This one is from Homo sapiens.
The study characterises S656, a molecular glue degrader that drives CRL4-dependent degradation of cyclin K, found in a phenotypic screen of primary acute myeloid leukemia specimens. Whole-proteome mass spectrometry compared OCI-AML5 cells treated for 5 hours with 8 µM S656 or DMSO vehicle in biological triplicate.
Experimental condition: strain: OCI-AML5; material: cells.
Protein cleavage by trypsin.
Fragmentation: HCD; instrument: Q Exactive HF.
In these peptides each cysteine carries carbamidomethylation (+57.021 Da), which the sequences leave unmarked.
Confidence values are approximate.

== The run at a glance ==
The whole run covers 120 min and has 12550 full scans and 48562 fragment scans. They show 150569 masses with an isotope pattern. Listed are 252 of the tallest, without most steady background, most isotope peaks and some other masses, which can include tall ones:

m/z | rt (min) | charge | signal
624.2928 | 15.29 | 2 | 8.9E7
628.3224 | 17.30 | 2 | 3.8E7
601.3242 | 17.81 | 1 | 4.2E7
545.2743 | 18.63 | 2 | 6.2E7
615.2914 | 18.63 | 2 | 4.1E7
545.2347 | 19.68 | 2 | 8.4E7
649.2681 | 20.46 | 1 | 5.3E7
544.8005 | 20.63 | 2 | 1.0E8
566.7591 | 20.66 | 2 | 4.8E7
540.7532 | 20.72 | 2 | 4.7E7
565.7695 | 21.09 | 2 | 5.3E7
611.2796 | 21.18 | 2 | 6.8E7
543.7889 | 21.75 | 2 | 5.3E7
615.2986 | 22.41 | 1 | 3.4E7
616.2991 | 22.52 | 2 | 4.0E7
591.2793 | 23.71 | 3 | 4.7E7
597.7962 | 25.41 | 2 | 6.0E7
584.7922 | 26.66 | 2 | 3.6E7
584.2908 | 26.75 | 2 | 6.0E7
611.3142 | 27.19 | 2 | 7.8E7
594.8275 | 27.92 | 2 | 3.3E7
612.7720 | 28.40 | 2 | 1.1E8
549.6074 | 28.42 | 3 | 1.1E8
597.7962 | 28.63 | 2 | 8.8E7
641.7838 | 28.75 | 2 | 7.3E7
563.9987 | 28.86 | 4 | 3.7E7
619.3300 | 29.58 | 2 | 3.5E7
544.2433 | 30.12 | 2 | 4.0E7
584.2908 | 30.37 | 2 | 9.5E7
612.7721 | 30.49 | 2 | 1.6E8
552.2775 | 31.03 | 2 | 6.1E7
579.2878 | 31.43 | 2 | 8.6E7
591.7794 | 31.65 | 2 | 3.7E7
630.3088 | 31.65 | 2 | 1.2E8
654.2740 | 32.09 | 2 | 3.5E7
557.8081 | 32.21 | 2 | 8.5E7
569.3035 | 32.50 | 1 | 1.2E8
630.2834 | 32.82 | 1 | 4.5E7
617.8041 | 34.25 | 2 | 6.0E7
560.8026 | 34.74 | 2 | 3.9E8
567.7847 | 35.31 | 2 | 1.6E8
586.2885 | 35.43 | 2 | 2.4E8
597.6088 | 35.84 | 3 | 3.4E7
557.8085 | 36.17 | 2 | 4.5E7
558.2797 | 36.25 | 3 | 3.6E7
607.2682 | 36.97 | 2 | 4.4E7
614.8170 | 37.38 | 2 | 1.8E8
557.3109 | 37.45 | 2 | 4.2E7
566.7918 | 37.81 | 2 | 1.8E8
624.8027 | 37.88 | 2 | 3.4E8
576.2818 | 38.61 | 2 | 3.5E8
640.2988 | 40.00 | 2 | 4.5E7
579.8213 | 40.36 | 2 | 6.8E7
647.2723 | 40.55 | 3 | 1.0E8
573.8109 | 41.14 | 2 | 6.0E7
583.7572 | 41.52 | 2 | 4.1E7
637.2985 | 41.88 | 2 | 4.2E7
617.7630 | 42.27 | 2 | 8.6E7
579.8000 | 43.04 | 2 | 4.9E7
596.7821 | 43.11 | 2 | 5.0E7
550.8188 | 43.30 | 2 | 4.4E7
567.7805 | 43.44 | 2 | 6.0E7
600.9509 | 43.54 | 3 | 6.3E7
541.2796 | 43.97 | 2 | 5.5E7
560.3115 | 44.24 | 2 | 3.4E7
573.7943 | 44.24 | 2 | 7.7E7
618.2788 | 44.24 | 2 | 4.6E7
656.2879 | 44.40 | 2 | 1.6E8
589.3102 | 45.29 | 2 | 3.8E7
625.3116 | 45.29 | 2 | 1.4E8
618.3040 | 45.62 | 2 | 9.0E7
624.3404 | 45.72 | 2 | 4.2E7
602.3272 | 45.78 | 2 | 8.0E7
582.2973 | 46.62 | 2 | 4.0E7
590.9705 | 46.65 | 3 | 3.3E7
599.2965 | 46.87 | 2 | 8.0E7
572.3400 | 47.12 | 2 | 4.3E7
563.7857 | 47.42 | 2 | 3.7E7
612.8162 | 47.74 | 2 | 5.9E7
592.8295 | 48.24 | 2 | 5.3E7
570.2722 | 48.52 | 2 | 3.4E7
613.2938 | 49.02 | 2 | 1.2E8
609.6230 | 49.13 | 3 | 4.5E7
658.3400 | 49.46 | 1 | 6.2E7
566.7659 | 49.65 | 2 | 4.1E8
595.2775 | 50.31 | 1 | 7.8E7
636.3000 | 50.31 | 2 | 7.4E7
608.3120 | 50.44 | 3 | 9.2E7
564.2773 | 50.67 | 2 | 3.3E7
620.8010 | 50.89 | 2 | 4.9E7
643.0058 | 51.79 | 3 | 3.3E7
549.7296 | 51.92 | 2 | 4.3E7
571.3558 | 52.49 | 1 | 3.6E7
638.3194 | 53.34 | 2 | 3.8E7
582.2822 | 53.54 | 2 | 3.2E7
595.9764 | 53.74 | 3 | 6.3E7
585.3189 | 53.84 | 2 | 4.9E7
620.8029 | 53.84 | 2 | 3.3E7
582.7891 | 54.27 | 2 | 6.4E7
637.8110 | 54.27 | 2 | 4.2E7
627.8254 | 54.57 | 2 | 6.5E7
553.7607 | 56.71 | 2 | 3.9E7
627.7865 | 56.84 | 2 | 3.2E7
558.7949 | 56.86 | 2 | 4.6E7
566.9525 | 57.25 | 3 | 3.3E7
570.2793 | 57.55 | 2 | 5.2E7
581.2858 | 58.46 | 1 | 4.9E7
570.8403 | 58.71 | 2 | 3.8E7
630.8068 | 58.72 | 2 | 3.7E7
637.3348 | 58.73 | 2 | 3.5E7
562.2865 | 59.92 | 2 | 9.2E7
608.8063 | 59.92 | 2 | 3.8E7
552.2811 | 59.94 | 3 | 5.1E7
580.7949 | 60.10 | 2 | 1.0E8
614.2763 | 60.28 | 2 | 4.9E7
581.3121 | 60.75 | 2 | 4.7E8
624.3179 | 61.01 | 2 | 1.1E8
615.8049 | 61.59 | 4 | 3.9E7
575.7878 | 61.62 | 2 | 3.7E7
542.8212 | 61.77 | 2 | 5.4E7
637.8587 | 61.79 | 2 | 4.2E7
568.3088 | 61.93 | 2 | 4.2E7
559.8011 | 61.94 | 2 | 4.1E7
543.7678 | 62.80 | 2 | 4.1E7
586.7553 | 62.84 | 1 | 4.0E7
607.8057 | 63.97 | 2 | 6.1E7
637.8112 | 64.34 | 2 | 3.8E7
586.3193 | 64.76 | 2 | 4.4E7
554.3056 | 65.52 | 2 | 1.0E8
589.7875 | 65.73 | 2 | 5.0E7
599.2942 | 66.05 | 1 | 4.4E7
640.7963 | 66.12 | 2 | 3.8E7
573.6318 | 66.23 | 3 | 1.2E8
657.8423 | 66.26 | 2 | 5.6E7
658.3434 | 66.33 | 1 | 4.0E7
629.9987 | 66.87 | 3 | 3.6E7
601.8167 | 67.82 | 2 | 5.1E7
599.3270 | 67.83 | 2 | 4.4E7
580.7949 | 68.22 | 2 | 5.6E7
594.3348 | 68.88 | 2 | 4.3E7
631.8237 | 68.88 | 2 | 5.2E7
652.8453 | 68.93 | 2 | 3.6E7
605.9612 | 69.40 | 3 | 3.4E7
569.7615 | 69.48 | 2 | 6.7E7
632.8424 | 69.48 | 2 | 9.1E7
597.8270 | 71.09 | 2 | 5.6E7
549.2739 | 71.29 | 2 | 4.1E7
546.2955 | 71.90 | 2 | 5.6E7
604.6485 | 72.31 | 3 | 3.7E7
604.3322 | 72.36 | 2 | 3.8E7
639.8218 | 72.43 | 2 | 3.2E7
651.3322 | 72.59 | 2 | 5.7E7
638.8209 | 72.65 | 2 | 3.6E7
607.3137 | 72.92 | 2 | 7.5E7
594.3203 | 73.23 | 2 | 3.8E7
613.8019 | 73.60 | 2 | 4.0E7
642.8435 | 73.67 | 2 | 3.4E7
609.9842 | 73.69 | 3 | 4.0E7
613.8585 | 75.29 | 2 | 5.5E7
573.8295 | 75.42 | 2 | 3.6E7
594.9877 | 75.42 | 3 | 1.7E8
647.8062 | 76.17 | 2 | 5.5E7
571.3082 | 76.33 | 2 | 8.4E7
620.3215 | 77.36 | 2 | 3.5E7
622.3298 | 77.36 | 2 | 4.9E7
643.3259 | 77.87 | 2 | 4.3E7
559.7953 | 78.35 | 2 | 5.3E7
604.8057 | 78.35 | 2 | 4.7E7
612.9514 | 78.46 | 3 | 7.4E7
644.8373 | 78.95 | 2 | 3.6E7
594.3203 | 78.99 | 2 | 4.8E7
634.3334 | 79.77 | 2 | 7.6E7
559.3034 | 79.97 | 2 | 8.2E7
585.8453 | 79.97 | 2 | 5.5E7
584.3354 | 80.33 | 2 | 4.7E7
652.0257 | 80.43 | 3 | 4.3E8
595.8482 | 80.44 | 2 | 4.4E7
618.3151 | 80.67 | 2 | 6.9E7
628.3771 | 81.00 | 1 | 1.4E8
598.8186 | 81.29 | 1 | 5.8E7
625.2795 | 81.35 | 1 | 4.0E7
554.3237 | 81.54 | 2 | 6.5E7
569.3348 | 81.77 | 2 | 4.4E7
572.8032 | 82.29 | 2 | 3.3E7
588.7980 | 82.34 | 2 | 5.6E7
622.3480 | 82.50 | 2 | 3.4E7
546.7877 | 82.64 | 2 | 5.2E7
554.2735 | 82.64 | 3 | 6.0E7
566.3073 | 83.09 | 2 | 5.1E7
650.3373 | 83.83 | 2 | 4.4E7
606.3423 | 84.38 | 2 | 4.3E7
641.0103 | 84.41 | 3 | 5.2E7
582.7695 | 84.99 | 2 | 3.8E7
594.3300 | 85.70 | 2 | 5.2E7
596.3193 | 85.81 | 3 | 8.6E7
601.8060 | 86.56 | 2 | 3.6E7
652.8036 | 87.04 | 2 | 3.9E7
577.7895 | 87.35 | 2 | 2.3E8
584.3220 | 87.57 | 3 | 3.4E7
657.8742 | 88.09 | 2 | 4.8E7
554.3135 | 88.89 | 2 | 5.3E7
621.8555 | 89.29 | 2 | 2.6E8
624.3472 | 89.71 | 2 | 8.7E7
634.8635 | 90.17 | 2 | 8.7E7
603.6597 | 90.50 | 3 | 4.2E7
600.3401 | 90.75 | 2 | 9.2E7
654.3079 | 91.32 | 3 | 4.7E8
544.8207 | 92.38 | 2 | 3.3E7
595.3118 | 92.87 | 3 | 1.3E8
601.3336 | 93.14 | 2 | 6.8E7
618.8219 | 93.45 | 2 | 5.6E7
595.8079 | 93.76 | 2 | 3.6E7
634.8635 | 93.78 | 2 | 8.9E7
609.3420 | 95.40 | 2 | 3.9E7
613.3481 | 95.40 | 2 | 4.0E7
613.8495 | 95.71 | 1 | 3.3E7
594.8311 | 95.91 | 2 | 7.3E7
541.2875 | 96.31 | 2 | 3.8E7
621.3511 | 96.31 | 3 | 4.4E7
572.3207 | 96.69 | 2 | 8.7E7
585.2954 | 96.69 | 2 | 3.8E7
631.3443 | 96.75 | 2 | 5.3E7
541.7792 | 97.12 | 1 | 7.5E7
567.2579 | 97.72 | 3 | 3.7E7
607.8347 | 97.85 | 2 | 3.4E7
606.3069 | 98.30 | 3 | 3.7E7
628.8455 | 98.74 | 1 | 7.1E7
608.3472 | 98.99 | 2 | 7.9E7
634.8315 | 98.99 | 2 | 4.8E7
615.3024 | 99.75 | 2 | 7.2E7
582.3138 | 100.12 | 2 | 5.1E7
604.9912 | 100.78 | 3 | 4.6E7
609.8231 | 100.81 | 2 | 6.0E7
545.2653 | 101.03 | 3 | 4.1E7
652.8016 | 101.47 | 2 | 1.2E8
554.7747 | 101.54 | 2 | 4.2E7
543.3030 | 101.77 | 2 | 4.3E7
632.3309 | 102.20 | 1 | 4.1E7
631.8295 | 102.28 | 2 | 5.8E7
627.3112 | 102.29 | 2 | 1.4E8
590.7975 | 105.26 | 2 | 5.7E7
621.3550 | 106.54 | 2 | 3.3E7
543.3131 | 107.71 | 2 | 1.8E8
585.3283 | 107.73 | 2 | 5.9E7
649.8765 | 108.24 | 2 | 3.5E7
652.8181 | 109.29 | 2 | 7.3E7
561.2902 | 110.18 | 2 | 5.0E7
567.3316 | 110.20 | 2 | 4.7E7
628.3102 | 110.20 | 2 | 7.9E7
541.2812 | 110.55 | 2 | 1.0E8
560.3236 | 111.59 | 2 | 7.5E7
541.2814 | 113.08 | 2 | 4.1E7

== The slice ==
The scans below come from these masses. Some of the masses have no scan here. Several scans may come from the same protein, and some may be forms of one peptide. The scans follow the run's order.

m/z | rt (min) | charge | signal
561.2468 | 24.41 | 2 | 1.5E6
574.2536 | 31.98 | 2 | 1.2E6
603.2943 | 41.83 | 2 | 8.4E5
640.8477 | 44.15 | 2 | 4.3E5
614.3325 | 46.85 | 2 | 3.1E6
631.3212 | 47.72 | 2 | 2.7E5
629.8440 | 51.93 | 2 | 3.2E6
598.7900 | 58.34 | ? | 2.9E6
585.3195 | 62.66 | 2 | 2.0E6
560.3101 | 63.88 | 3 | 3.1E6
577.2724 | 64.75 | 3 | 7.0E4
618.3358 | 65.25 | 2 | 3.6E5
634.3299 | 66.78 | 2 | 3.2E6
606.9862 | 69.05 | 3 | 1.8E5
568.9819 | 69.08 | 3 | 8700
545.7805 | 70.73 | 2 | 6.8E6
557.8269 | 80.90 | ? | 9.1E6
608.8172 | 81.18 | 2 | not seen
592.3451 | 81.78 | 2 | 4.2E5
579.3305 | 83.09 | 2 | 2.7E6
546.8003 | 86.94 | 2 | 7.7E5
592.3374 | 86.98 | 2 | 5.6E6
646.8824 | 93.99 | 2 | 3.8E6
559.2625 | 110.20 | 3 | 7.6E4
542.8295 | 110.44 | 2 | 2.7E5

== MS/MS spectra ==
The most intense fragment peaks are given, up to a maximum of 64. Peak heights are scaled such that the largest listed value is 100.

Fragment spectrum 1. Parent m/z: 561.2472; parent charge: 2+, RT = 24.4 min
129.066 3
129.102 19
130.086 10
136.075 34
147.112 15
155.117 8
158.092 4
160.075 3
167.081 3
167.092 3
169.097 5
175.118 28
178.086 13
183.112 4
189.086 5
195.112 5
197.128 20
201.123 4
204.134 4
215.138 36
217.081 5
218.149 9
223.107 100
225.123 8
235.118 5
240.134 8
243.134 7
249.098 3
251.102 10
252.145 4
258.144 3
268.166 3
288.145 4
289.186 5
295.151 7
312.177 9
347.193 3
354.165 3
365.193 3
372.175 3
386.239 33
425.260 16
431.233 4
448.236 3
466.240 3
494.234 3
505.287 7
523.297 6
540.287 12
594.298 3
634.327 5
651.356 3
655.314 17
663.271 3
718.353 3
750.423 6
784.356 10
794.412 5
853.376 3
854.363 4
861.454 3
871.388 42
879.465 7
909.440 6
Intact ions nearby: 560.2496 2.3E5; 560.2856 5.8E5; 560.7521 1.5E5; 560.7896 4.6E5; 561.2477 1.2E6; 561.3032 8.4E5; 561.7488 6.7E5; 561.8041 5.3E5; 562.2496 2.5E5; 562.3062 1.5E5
Fragment ions:
  175.118 y1
  312.177 y2
  425.260 y3
  540.287 y4
  655.314 y5
  784.356 y6
  871.388 y7
  251.102 b2
  158.092 y1-NH3
  295.151 y2-NH3
  853.376 y7-H2O
  854.363 y7-NH3
  223.107 a2
  189.086 int. SE-CO
  217.081 int. SE
  136.075 Imm-Y
Peptide call: SYSEDDIHR
How sure: 0.99

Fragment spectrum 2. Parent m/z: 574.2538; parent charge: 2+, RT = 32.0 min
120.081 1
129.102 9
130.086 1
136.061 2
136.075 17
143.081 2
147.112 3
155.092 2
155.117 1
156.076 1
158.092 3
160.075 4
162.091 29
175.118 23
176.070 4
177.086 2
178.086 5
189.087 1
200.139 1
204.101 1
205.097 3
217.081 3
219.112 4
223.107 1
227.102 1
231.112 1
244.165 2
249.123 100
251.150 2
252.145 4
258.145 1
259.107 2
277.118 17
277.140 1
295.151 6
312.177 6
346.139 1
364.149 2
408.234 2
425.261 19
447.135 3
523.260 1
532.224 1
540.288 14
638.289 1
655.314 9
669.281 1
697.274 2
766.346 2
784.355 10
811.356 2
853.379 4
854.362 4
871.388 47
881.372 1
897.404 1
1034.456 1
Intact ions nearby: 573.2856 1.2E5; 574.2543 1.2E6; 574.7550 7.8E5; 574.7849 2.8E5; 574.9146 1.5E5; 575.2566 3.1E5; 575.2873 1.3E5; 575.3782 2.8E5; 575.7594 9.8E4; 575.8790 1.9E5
Compared with scan 1, this peptide measures about 26.01 Da heavier. Shared peaks include that scan's y1, y2, y3, y4, y5, y6 and y7. Moved by the same mass: scan 1's b2 to 277.118.
Fragment ions:
  175.118 y1
  312.177 y2
  425.261 y3
  540.288 y4
  655.314 y5
  784.355 y6
  871.388 y7
  1034.456 y8
  277.118 b2
  364.149 b3
  158.092 y1-NH3
  295.151 y2-NH3
  408.234 y3-NH3
  523.260 y4-NH3
  638.289 y5-NH3
  766.346 y6-H2O
  853.379 y7-H2O
  854.362 y7-NH3
  259.107 b2-H2O
  346.139 b3-H2O
  249.123 a2
  189.087 int. SE-CO
  217.081 int. SE
  251.150 int. IH
  447.135 int. SEDD
  136.075 Imm-Y
Peptide call: (+26.02)-SYSEDDIHR
How sure: 0.85

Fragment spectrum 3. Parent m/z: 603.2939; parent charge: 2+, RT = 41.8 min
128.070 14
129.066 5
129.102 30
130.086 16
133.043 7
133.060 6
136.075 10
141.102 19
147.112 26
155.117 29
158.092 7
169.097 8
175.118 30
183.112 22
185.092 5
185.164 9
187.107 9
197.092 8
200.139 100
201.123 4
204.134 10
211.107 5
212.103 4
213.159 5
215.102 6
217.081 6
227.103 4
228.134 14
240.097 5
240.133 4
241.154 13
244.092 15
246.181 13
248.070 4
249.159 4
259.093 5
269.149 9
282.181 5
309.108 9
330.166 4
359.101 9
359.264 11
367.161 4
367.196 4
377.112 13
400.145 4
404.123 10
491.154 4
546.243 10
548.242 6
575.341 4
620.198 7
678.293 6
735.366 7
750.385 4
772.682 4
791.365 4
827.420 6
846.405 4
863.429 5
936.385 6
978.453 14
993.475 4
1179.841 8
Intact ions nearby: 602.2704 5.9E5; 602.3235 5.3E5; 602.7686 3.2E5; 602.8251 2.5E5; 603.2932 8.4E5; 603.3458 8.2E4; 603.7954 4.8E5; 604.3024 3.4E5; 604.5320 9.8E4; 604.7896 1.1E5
Fragment ions:
  147.112 y1
  246.181 y2
  359.264 y3
  575.341 y5
  735.366 y6
  863.429 y7
  978.453 y8
  228.134 b2
  129.102 y1-H2O
  130.086 y1-NH3
  846.405 y7-NH3
  211.107 b2-NH3
  200.139 a2
  330.166 int. SEI
  359.101 int. CSE-H2O
  377.112 int. CSE
  404.123 int. DQC
  491.154 int. DQCS
  133.043 Imm-C(cam)
Peptide call: NIDQCSEIVK
How sure: 0.99

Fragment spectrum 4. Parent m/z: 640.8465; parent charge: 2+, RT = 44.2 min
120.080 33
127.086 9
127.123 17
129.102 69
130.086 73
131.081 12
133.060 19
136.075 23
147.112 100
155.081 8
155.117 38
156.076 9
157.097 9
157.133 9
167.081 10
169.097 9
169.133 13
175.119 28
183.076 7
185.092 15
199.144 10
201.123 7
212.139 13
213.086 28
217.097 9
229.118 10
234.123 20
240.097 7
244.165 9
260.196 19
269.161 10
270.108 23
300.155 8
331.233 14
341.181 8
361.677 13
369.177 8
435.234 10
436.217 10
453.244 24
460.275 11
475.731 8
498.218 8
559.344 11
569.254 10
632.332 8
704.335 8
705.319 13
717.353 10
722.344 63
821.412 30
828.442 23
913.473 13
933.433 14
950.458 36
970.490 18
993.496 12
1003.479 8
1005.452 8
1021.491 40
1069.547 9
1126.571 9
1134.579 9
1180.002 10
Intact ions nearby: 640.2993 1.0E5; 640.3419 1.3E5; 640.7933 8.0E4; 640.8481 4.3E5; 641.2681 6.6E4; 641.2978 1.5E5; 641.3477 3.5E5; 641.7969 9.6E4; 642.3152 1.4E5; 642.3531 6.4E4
Fragment ions:
  147.112 y1
  260.196 y2
  331.233 y3
  460.275 y4
  559.344 y5
  828.442 y8
  1069.547 y11
  1126.571 y12
  155.117 b1
  212.139 b2
  269.161 b3
  453.244 b5
  722.344 b8
  361.677 b8++
  821.412 b9
  950.458 b10
  475.731 b10++
  1021.491 b11
  1134.579 b12
  129.102 y1-H2O
  130.086 y1-NH3
  435.234 b5-H2O
  436.217 b5-NH3
  704.335 b8-H2O
  705.319 b8-NH3
  933.433 b10-NH3
  1003.479 b11-H2O
  127.123 a1
  993.496 a11
  632.332 precursor-NH3++
  127.086 int. GP-CO
  155.081 int. GP
  157.097 int. PS-CO
  167.081 int. PS-H2O
  185.092 int. PS
  201.123 int. VE-CO
  229.118 int. VE
  270.108 int. PGD
  300.155 int. VEA
  369.177 int. PGDV
  498.218 int. PGDVE
  569.254 int. PGDVEA
Peptide call: (+26.02)-KGGPSPGDVEAIK
How sure: 0.90

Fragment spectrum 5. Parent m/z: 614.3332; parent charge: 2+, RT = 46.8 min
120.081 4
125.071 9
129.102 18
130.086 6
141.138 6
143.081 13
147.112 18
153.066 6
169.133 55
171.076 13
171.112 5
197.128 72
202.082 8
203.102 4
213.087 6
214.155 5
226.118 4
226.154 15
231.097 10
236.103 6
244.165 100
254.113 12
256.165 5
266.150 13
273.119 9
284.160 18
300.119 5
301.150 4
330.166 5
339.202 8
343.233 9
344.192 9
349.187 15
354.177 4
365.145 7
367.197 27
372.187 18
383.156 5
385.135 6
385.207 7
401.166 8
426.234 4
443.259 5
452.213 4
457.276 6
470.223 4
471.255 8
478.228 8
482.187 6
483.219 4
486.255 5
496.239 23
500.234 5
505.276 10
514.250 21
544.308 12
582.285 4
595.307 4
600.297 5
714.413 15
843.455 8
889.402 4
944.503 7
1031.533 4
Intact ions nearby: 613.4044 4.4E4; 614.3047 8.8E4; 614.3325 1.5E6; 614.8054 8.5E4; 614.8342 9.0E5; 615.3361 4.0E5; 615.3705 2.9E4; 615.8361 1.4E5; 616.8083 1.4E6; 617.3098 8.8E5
Fragment ions:
  147.112 y1
  244.165 y2
  343.233 y3
  457.276 y4
  544.308 y5
  714.413 y7
  843.455 y8
  944.503 y9
  1031.533 y10
  197.128 b2
  284.160 b3
  385.207 b4
  514.250 b5
  129.102 y1-H2O
  130.086 y1-NH3
  226.154 y2-H2O
  266.150 b3-H2O
  367.197 b4-H2O
  496.239 b5-H2O
  595.307 b6-H2O
  169.133 a2
  256.165 a3
  486.255 a5
  171.112 int. VA
  202.082 int. SN
  203.102 int. TE-CO
  213.087 int. TE-H2O
  231.097 int. TE
  273.119 int. ASN
  301.150 int. SNV
  330.166 int. TEV
  372.187 int. VASN
Peptide call: (+26.02)-LGSTEVASNVPK
How sure: 0.90

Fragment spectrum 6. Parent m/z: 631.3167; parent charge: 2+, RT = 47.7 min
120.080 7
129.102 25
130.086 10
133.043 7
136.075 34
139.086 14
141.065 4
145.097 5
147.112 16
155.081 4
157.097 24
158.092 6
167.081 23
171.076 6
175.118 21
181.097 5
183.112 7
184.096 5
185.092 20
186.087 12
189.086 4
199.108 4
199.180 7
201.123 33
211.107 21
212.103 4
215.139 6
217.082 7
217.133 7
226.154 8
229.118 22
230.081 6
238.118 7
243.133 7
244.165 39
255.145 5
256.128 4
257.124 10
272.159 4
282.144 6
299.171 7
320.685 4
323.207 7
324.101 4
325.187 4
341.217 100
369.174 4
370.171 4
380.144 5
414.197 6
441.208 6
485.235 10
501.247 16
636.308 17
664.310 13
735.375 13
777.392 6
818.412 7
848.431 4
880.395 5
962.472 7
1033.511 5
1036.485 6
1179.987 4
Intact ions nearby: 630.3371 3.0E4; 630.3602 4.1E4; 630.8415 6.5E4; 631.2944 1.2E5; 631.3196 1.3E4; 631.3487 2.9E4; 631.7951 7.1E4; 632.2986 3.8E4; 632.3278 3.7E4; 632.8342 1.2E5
Fragment ions:
  147.112 y1
  244.165 y2
  341.217 y3
  501.247 y4
  664.310 y5
  777.392 y6
  848.431 y7
  962.472 y8
  1033.511 y9
  229.118 b2
  414.197 b4
  485.235 b5
  129.102 y1-H2O
  130.086 y1-NH3
  226.154 y2-H2O
  323.207 y3-H2O
  211.107 b2-H2O
  282.144 b3-H2O
  201.123 a2
  272.159 a3
  158.092 int. AN-CO
  186.087 int. AN
  257.124 int. ANA
  299.171 int. NAI
  324.101 int. YC
  133.043 Imm-C(cam)
  136.075 Imm-Y
Peptide call: (+26.02)-TTANAIYCPPK
How sure: 0.90

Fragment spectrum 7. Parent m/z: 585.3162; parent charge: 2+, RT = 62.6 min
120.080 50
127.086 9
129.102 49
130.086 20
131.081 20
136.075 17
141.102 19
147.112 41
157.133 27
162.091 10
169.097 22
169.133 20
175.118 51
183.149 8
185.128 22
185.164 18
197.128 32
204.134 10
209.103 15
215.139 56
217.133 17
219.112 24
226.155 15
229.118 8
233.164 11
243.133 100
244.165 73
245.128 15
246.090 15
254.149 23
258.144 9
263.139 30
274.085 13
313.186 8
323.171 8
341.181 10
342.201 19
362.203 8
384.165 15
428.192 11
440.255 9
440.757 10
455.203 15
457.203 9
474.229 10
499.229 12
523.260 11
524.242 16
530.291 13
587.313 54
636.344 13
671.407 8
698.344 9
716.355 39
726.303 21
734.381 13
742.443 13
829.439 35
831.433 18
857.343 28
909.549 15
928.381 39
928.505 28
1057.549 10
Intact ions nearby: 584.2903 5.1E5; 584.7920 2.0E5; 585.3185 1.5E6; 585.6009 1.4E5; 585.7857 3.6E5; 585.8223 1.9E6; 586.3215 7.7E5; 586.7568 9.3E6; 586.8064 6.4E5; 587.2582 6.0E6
Fragment ions:
  147.112 y1
  244.165 y2
  671.407 y6
  742.443 y7
  440.255 y8++
  428.192 b3
  499.229 b4
  129.102 y1-H2O
  130.086 y1-NH3
  226.155 y2-H2O
  263.139 a2
  136.075 Imm-Y
  440.757 y8++ iso1
Peptide call: (+26.02)-TYHALSNLPK
How sure: 0.85

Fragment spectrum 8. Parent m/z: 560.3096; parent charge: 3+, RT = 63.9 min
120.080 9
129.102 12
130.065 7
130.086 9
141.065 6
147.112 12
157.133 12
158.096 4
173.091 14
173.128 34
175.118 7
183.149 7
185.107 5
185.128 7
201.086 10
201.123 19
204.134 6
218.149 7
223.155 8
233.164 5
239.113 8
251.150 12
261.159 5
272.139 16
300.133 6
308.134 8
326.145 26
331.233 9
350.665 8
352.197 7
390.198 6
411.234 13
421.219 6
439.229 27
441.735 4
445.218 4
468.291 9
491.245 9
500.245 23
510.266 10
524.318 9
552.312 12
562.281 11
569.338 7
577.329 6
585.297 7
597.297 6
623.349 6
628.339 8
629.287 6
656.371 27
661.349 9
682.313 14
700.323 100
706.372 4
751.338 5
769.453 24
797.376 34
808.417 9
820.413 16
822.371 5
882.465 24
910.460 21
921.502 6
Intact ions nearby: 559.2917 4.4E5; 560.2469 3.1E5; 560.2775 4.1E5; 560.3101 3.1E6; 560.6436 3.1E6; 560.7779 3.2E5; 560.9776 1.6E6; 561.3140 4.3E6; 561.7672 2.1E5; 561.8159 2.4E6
Fragment ions:
  147.112 y1
  218.149 y2
  331.233 y3
  468.291 y4
  569.338 y5
  656.371 y6
  769.453 y7
  201.086 b2
  585.297 b5
  700.323 b6
  350.665 b6++
  797.376 b7
  910.460 b8
  129.102 y1-H2O
  130.086 y1-NH3
  201.123 y2-NH3
  552.312 y5-NH3
  682.313 b6-H2O
  173.091 a2
  882.465 a8
  157.133 int. LA-CO
  185.128 int. LA
  223.155 int. HL-CO
  239.113 int. TH
  251.150 int. HL
  308.134 int. STH-H2O
  326.145 int. STH
  352.197 int. THL
  439.229 int. ISTH
  500.245 int. LRDD
Peptide call: AELRDDPIISTHLAK
How sure: 0.99

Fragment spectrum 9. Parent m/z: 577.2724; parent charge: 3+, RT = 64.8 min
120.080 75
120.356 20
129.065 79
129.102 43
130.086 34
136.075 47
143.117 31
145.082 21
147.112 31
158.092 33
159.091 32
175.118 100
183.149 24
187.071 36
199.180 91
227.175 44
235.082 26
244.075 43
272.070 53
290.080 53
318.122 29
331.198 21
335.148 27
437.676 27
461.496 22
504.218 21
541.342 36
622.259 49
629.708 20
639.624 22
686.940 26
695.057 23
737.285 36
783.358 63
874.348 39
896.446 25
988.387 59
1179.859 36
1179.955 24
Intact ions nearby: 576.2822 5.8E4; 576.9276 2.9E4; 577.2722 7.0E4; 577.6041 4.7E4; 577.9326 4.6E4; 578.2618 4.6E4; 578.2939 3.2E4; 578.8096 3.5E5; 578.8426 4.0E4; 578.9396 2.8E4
Fragment ions:
  175.118 y1
  335.148 y2
  622.259 y5
  737.285 y6
  874.348 y7
  437.676 y7++
  988.387 y8
  290.080 b2
  158.092 y1-NH3
  318.122 y2-NH3
  272.070 b2-H2O
Peptide call: ECILIINHDTGECR
How sure: 0.99

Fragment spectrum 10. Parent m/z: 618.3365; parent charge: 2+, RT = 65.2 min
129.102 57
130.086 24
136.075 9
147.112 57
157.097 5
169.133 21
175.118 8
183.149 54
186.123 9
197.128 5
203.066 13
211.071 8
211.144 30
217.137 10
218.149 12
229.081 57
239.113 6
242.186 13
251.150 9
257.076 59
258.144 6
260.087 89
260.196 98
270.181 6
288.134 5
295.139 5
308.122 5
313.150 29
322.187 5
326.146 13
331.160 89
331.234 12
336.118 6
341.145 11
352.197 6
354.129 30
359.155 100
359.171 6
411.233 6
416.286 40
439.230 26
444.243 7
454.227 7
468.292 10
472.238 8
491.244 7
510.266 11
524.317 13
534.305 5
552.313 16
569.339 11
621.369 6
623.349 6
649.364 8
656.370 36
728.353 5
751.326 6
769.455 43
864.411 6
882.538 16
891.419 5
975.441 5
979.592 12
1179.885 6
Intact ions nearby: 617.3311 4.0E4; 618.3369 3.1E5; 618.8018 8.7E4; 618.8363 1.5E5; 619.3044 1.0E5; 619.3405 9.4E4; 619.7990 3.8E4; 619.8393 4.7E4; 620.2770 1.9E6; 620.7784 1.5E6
Against scan 8, the neutral mass is about 443.25 Da lighter. Recurring here: scan 8's y1, y2, y3, y4, y5, y6 and y7. Shifted by that mass: scan 8's b6 to 257.076 (b2 here), b7 to 354.129 (b3 here).
Fragment ions:
  147.112 y1
  218.149 y2
  331.234 y3
  468.292 y4
  569.339 y5
  656.370 y6
  769.455 y7
  882.538 y8
  979.592 y9
  257.076 b2
  354.129 b3
  129.102 y1-H2O
  130.086 y1-NH3
  552.313 y5-NH3
  336.118 b3-H2O
  229.081 a2
  322.187 int. HLA
  326.146 int. STH
  352.197 int. THL
  439.230 int. ISTH
  649.364 int. PIISTH
Peptide call: (+26.02)-DDPIISTHLAK
How sure: 0.75

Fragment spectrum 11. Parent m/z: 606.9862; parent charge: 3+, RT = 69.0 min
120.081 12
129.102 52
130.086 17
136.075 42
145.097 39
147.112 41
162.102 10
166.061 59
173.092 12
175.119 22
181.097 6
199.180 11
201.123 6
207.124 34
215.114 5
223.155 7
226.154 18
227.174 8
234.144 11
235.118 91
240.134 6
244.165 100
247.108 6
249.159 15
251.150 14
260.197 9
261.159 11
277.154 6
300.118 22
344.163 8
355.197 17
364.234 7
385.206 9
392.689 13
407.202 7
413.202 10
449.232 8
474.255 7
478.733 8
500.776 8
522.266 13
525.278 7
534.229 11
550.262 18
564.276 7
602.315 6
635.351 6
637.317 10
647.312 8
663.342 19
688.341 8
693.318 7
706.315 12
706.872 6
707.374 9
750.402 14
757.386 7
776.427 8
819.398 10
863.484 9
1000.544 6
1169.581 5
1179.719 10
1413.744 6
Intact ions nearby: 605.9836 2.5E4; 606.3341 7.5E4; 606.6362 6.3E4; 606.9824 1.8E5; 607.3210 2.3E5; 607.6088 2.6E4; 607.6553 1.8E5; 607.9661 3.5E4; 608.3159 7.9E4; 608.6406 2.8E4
Fragment ions:
  147.112 y1
  244.165 y2
  474.255 y4
  637.317 y5
  750.402 y6
  863.484 y7
  1000.544 y8
  500.776 y8++
  706.872 y12++
  173.092 b2
  407.202 b4
  706.315 b7
  819.398 b8
  478.733 b9++
  129.102 y1-H2O
  130.086 y1-NH3
  226.154 y2-H2O
  355.197 y3-H2O
  145.097 a2
  300.118 int. PSD
  364.234 int. IHL
  413.202 int. PSDI
  534.229 int. PHPSD
  550.262 int. PSDIH
  647.312 int. PHPSDI
  663.342 int. PSDIHL
  136.075 Imm-Y
  707.374 y12++ iso1
Peptide call: TAPHPSDIHLLYTEPK
How sure: 0.99

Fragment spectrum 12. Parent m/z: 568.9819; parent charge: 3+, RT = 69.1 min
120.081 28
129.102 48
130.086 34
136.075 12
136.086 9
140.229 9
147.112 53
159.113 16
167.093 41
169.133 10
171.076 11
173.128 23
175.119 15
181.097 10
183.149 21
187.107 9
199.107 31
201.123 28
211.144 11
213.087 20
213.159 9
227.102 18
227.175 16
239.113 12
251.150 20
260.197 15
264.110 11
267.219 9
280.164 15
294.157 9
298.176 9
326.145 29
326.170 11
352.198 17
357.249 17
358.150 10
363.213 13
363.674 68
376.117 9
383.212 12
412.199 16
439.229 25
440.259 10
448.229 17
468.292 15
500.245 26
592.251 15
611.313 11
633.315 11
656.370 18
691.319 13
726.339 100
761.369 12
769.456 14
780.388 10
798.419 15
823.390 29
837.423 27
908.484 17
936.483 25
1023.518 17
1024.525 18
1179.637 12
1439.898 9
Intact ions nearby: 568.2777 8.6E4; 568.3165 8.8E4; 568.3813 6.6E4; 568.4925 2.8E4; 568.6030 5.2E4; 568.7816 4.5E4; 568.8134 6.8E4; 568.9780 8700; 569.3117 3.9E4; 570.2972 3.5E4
Against scan 8, this peptide measures about 26.02 Da heavier. The peaks in common include scan 8's y1, y4, y6 and y7. Moved by the same mass, divided by the ion's charge: that scan's b2 to 227.102, b5 to 611.313, b6 to 726.339, b6++ to 363.674, b7 to 823.390.
Fragment ions:
  147.112 y1
  468.292 y4
  656.370 y6
  769.456 y7
  227.102 b2
  611.313 b5
  726.339 b6
  363.674 b6++
  823.390 b7
  412.199 b7++
  936.483 b8
  129.102 y1-H2O
  130.086 y1-NH3
  201.123 y2-NH3
  199.107 a2
  908.484 a8
  326.145 int. STH
  326.170 int. DPI
  352.198 int. THL
  439.229 int. ISTH
  500.245 int. LRDD
Peptide call: (+26.02)-AELRDDPIISTHLAK
How sure: 0.85

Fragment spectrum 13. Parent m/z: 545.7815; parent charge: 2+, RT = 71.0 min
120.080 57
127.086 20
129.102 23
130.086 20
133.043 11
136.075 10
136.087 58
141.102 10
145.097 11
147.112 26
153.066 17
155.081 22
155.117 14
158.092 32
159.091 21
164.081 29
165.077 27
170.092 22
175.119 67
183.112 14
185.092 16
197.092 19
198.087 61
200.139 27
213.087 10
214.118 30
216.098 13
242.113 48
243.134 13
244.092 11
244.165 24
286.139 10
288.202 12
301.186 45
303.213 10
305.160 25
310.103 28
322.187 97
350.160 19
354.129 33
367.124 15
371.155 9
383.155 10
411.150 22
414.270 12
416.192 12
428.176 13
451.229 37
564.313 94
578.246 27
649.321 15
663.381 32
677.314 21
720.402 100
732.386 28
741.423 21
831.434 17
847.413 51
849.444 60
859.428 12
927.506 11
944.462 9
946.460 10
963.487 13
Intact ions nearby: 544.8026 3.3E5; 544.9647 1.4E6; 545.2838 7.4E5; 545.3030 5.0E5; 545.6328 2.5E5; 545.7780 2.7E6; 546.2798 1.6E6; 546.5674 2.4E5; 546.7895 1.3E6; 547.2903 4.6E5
Fragment ions:
  175.119 y1
  322.187 y2
  451.229 y3
  564.313 y4
  663.381 y5
  720.402 y6
  849.444 y7
  963.487 y8
  242.113 b2
  371.155 b3
  428.176 b4
  158.092 y1-NH3
  305.160 y2-NH3
  831.434 y7-H2O
  946.460 y8-NH3
  354.129 b3-NH3
  411.150 b4-NH3
  214.118 a2
  216.098 int. NE-CO
  243.134 int. IE
  244.092 int. NE
  286.139 int. EGV
  120.080 Imm-F
Peptide call: (+26.02)-TNEGVIEFR
How sure: 0.85

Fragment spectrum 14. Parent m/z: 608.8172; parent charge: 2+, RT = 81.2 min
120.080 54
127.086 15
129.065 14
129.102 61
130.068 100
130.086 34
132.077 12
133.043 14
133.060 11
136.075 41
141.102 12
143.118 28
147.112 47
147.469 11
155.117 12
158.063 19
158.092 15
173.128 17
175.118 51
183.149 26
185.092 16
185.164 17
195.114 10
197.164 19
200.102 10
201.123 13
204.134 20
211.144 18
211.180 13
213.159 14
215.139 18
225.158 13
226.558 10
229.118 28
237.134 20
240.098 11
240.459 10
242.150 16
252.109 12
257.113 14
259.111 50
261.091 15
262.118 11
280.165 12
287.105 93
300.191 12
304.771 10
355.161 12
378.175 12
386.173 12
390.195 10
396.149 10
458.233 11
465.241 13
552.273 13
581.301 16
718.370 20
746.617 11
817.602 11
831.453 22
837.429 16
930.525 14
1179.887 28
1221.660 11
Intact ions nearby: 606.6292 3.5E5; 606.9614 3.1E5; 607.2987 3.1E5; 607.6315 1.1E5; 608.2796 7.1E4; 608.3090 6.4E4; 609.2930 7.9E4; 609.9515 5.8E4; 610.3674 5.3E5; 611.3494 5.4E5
Fragment ions:
  147.112 y1
  390.195 y3
  718.370 y6
  831.453 y7
  930.525 y8
  158.063 b1
  287.105 b2
  386.173 b3
  129.102 y1-H2O
  130.086 y1-NH3
  130.068 a1
  259.111 a2
  300.191 int. VIS
Peptide call: (+26.02)-MEVISLQNEK
How sure: 0.85

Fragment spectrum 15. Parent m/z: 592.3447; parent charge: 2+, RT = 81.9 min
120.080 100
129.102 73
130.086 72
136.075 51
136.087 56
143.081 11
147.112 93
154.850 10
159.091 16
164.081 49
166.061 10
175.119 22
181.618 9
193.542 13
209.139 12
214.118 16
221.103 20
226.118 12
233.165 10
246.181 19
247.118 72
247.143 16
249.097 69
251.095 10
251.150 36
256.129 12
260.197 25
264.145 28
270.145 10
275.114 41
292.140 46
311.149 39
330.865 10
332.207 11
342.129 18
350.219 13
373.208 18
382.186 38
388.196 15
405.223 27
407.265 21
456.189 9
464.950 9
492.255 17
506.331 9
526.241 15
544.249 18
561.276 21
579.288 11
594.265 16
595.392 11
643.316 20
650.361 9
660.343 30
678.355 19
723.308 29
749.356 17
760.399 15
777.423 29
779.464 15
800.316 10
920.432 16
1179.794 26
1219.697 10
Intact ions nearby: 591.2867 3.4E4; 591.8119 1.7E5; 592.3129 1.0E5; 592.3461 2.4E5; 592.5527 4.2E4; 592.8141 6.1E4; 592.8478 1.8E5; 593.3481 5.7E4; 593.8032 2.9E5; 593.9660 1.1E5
Fragment ions:
  147.112 y1
  260.197 y2
  407.265 y3
  506.331 y4
  678.355 b6
  777.423 b7
  129.102 y1-H2O
  130.086 y1-NH3
  660.343 b6-H2O
  760.399 b7-NH3
  120.080 Imm-F
Peptide call: KVSSFEVFLK
How sure: 0.90

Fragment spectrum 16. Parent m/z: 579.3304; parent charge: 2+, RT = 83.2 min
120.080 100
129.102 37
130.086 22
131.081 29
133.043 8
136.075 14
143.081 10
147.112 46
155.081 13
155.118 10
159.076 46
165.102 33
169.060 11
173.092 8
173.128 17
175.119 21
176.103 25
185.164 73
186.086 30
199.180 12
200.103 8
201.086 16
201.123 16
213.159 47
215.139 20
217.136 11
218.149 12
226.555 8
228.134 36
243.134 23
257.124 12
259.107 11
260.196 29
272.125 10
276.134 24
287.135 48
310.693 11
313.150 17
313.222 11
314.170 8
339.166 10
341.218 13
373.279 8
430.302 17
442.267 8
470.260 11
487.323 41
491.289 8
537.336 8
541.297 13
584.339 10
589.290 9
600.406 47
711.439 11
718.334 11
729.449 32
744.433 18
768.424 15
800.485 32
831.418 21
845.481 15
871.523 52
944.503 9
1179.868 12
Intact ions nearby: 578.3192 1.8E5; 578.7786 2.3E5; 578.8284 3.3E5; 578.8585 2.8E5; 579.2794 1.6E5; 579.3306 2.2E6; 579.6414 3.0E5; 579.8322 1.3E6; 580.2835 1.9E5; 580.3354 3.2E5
Fragment ions:
  147.112 y1
  260.196 y2
  373.279 y3
  430.302 y4
  487.323 y5
  600.406 y6
  729.449 y7
  800.485 y8
  871.523 y9
  159.076 b2
  287.135 b3
  129.102 y1-H2O
  130.086 y1-NH3
  711.439 y7-H2O
  491.289 y10-H2O++
  131.081 a2
  228.134 int. LGG
  257.124 int. GQA
  272.125 int. AAE
  314.170 int. AEL
  341.218 int. LGGL
Peptide call: TGQAAELGGLLK
How sure: 0.99

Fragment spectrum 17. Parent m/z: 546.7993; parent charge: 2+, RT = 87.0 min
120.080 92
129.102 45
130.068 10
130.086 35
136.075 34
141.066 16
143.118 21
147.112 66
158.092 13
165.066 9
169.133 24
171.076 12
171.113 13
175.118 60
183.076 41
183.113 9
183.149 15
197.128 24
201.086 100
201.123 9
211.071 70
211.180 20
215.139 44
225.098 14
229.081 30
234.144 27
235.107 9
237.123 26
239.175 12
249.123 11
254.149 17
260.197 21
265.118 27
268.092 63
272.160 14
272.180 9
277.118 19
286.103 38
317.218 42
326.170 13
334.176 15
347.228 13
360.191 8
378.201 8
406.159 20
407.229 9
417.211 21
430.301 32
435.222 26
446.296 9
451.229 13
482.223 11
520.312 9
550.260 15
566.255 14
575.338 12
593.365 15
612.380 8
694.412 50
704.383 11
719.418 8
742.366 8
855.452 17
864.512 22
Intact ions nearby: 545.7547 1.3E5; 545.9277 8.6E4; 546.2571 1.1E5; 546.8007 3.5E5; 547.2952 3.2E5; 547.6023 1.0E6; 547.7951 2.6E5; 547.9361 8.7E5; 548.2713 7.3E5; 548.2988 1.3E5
Fragment ions:
  147.112 y1
  260.197 y2
  317.218 y3
  430.301 y4
  593.365 y5
  694.412 y6
  864.512 y8
  229.081 b2
  286.103 b3
  129.102 y1-H2O
  130.086 y1-NH3
  211.071 b2-H2O
  268.092 b3-H2O
  482.223 b5-H2O
  201.086 a2
  143.118 int. GI-CO
  171.113 int. GI
  197.128 int. IT-H2O
  215.139 int. IT
  237.123 int. TY-CO
  254.149 int. GIT-H2O
  265.118 int. TY
  272.160 int. GIT
  334.176 int. YLG
  360.191 int. ITY-H2O
  378.201 int. ITY
  435.222 int. GITY
  136.075 Imm-Y
Peptide call: (+26.02)-DSGITYLGIK
How sure: 0.85

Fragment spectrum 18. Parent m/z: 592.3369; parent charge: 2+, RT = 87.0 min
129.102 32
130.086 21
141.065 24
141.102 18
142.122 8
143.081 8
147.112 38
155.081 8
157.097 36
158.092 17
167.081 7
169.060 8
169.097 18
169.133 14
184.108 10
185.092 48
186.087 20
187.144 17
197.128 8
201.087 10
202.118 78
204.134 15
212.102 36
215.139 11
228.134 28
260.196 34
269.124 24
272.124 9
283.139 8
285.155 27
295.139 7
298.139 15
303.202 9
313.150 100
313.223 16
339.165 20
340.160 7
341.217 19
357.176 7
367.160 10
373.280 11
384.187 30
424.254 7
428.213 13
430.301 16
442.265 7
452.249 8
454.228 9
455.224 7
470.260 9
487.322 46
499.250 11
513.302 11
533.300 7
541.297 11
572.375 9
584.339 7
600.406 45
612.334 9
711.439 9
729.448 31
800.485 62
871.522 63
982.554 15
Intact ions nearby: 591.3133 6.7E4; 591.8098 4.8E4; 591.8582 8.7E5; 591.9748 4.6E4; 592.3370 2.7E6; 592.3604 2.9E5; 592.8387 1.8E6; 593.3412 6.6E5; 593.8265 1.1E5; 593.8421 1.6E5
Relative to scan 16, this peptide measures about 26.01 Da heavier. Recurring here: that scan's y2, y3, y4, y5, y6, y7, y8 and y9. Shifted by that mass: scan 16's b2 to 185.092, b3 to 313.150.
Fragment ions:
  147.112 y1
  260.196 y2
  373.280 y3
  430.301 y4
  487.322 y5
  600.406 y6
  729.448 y7
  800.485 y8
  871.522 y9
  185.092 b2
  313.150 b3
  384.187 b4
  455.224 b5
  129.102 y1-H2O
  130.086 y1-NH3
  711.439 y7-H2O
  982.554 y10-NH3
  167.081 b2-H2O
  295.139 b3-H2O
  367.160 b4-NH3
  157.097 a2
  285.155 a3
  143.081 int. AA
  158.092 int. GQ-CO
  186.087 int. GQ
  201.087 int. AE
  228.134 int. LGG
  272.124 int. AAE
  341.217 int. LGGL
  357.176 int. ELGG
Peptide call: (+26.02)-TGQAAELGGLLK
How sure: 0.85

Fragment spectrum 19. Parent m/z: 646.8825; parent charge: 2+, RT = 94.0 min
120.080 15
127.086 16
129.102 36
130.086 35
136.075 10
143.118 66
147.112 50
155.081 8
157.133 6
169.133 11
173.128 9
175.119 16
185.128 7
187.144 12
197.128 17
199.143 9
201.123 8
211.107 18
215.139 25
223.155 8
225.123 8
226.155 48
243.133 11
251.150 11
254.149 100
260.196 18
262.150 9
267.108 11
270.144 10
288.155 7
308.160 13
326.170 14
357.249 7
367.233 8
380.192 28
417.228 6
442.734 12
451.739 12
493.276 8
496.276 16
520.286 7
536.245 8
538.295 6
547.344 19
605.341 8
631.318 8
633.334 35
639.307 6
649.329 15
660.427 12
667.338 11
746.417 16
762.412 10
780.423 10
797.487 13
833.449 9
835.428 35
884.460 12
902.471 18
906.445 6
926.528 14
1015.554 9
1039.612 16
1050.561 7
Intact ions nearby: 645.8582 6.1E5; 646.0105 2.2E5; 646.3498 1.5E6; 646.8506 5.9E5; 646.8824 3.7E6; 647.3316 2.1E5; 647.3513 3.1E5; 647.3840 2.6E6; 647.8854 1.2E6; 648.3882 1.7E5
Fragment ions:
  147.112 y1
  260.196 y2
  547.344 y5
  660.427 y6
  797.487 y7
  926.528 y8
  1039.612 y9
  254.149 b2
  367.233 b3
  496.276 b4
  633.334 b5
  746.417 b6
  833.449 b7
  417.228 b7++
  129.102 y1-H2O
  130.086 y1-NH3
  902.471 b8-H2O
  451.739 b8-H2O++
  1015.554 b9-H2O
  226.155 a2
  605.341 a5
  173.128 int. IS-CO
  201.123 int. IS
  215.139 int. IE-CO
  223.155 int. HI-CO
  225.123 int. IE-H2O
  243.133 int. IE
  251.150 int. HI
  267.108 int. EH
  270.144 int. ISS-H2O
  288.155 int. ISS
  380.192 int. IEH
  493.276 int. IEHI
Peptide call: (+26.02)-VQIEHISSLIK
How sure: 0.90

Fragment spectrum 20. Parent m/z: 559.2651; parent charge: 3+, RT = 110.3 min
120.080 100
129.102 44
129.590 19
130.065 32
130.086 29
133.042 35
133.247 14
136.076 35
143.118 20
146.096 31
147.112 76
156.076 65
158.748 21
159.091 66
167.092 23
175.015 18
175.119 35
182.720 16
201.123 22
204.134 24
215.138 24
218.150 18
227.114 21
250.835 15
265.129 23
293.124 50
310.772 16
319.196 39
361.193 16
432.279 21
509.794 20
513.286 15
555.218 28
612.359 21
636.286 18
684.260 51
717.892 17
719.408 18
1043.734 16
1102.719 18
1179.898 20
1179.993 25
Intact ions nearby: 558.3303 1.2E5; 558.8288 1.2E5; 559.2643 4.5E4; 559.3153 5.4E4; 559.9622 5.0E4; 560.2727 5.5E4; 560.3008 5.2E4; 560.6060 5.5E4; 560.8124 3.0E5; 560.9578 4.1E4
Fragment ions:
  147.112 y1
  218.150 y2
  319.196 y3
  432.279 y4
  719.408 y6
  293.124 b2
  555.218 b4
  684.260 b5
  129.102 y1-H2O
  130.086 y1-NH3
  201.123 y2-NH3
  265.129 a2
  215.138 int. TL
  120.080 Imm-F
  133.042 Imm-C(cam)
  159.091 Imm-W
Peptide call: (+26.02)-EHFDELCWTLTAK
How sure: 0.85

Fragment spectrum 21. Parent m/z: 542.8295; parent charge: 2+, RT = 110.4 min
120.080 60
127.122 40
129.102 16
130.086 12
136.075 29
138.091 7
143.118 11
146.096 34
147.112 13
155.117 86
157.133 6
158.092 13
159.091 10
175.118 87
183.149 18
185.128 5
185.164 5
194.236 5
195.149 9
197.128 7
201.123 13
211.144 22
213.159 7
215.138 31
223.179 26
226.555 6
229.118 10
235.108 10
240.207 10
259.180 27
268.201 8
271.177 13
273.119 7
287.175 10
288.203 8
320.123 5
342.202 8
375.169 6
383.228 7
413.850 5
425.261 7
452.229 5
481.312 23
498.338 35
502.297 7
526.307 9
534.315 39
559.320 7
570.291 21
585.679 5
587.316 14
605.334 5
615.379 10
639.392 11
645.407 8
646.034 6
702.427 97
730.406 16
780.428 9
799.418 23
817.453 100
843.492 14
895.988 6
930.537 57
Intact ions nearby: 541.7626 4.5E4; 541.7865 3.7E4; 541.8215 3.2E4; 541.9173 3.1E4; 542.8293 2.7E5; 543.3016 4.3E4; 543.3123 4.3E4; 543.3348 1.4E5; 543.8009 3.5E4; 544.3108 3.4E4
Fragment ions:
  175.118 y1
  288.203 y2
  498.338 y4
  645.407 y5
  702.427 y6
  817.453 y7
  930.537 y8
  155.117 b1
  268.201 b2
  383.228 b3
  587.316 b5
  158.092 y1-NH3
  271.177 y2-NH3
  481.312 y4-NH3
  570.291 b5-NH3
  780.428 b7-NH3
  127.122 a1
  240.207 a2
  559.320 a5
  534.315 precursor-NH3++
  183.149 int. PL-CO
  201.123 int. LD-CO
  211.144 int. PL
  229.118 int. LD
  320.123 int. DGF
  120.080 Imm-F
Peptide call: (+26.02)-KLDGFPLLR
How sure: 0.90

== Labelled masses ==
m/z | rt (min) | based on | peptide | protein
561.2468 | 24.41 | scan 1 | SYSEDDIHR | YTHDF2 (or a close relative)
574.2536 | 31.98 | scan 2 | (+26.02)-SYSEDDIHR | YTHDF2 (or a close relative)
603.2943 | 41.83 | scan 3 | NIDQCSEIVK | RAD50
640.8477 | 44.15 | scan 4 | (+26.02)-KGGPSPGDVEAIK | SNRPA1
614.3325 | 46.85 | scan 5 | (+26.02)-LGSTEVASNVPK | YTHDF2
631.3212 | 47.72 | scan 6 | (+26.02)-TTANAIYCPPK | PSMD11
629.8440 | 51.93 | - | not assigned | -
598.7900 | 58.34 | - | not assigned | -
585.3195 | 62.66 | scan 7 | (+26.02)-TYHALSNLPK | PSMD11
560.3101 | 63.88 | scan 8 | AELRDDPIISTHLAK | PSMD11
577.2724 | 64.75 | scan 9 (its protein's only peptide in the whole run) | ECILIINHDTGECR | EAF2 (rests on one peptide)
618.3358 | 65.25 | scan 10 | (+26.02)-DDPIISTHLAK (uncertain) | PSMD11, if the peptide is right
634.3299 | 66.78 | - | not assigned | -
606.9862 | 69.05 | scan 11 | TAPHPSDIHLLYTEPK | DARS2
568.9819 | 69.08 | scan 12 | (+26.02)-AELRDDPIISTHLAK | PSMD11
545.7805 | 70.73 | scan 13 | (+26.02)-TNEGVIEFR | SRSF6
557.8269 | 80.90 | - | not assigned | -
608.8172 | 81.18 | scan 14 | (+26.02)-MEVISLQNEK | RAD50
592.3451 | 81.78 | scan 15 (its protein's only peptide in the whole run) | KVSSFEVFLK | DCDC2 (rests on one peptide)
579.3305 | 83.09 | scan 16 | TGQAAELGGLLK | PSMD11
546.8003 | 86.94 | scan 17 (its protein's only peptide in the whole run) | (+26.02)-DSGITYLGIK | DUSP3 (rests on one peptide)
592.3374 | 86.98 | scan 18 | (+26.02)-TGQAAELGGLLK | PSMD11
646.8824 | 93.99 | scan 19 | (+26.02)-VQIEHISSLIK | PSMD11
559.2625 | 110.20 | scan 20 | (+26.02)-EHFDELCWTLTAK | DEF6
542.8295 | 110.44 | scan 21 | (+26.02)-KLDGFPLLR | SNRPA1

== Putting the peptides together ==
- Scans 1, 2 and 5: 2 peptides of YTH domain-containing family protein 2 (YTHDF2, Q9Y5A9). These scans cover residues 194-205 and 417-425 of its 579 residues. 1 of the peptides could also come from a close relative.
- Scans 3 and 14: 2 peptides of DNA repair protein RAD50 (RAD50, Q92878). These scans cover residues 502-511 and 1292-1301 of its 1312 residues.
- Scans 4 and 21: 2 peptides of U2 small nuclear ribonucleoprotein A' (SNRPA1, P09661). These scans cover residues 56-64 and 193-205 of its 255 residues.
- Scans 6, 7, 8, 12, 16, 18 and 19: 5 peptides of 26S proteasome non-ATPase regulatory subunit 11 (PSMD11, O00231). These scans cover residues 60-71, 176-185, 195-205, 311-325 and 345-355 of its 422 residues. Scan 10 may belong here too.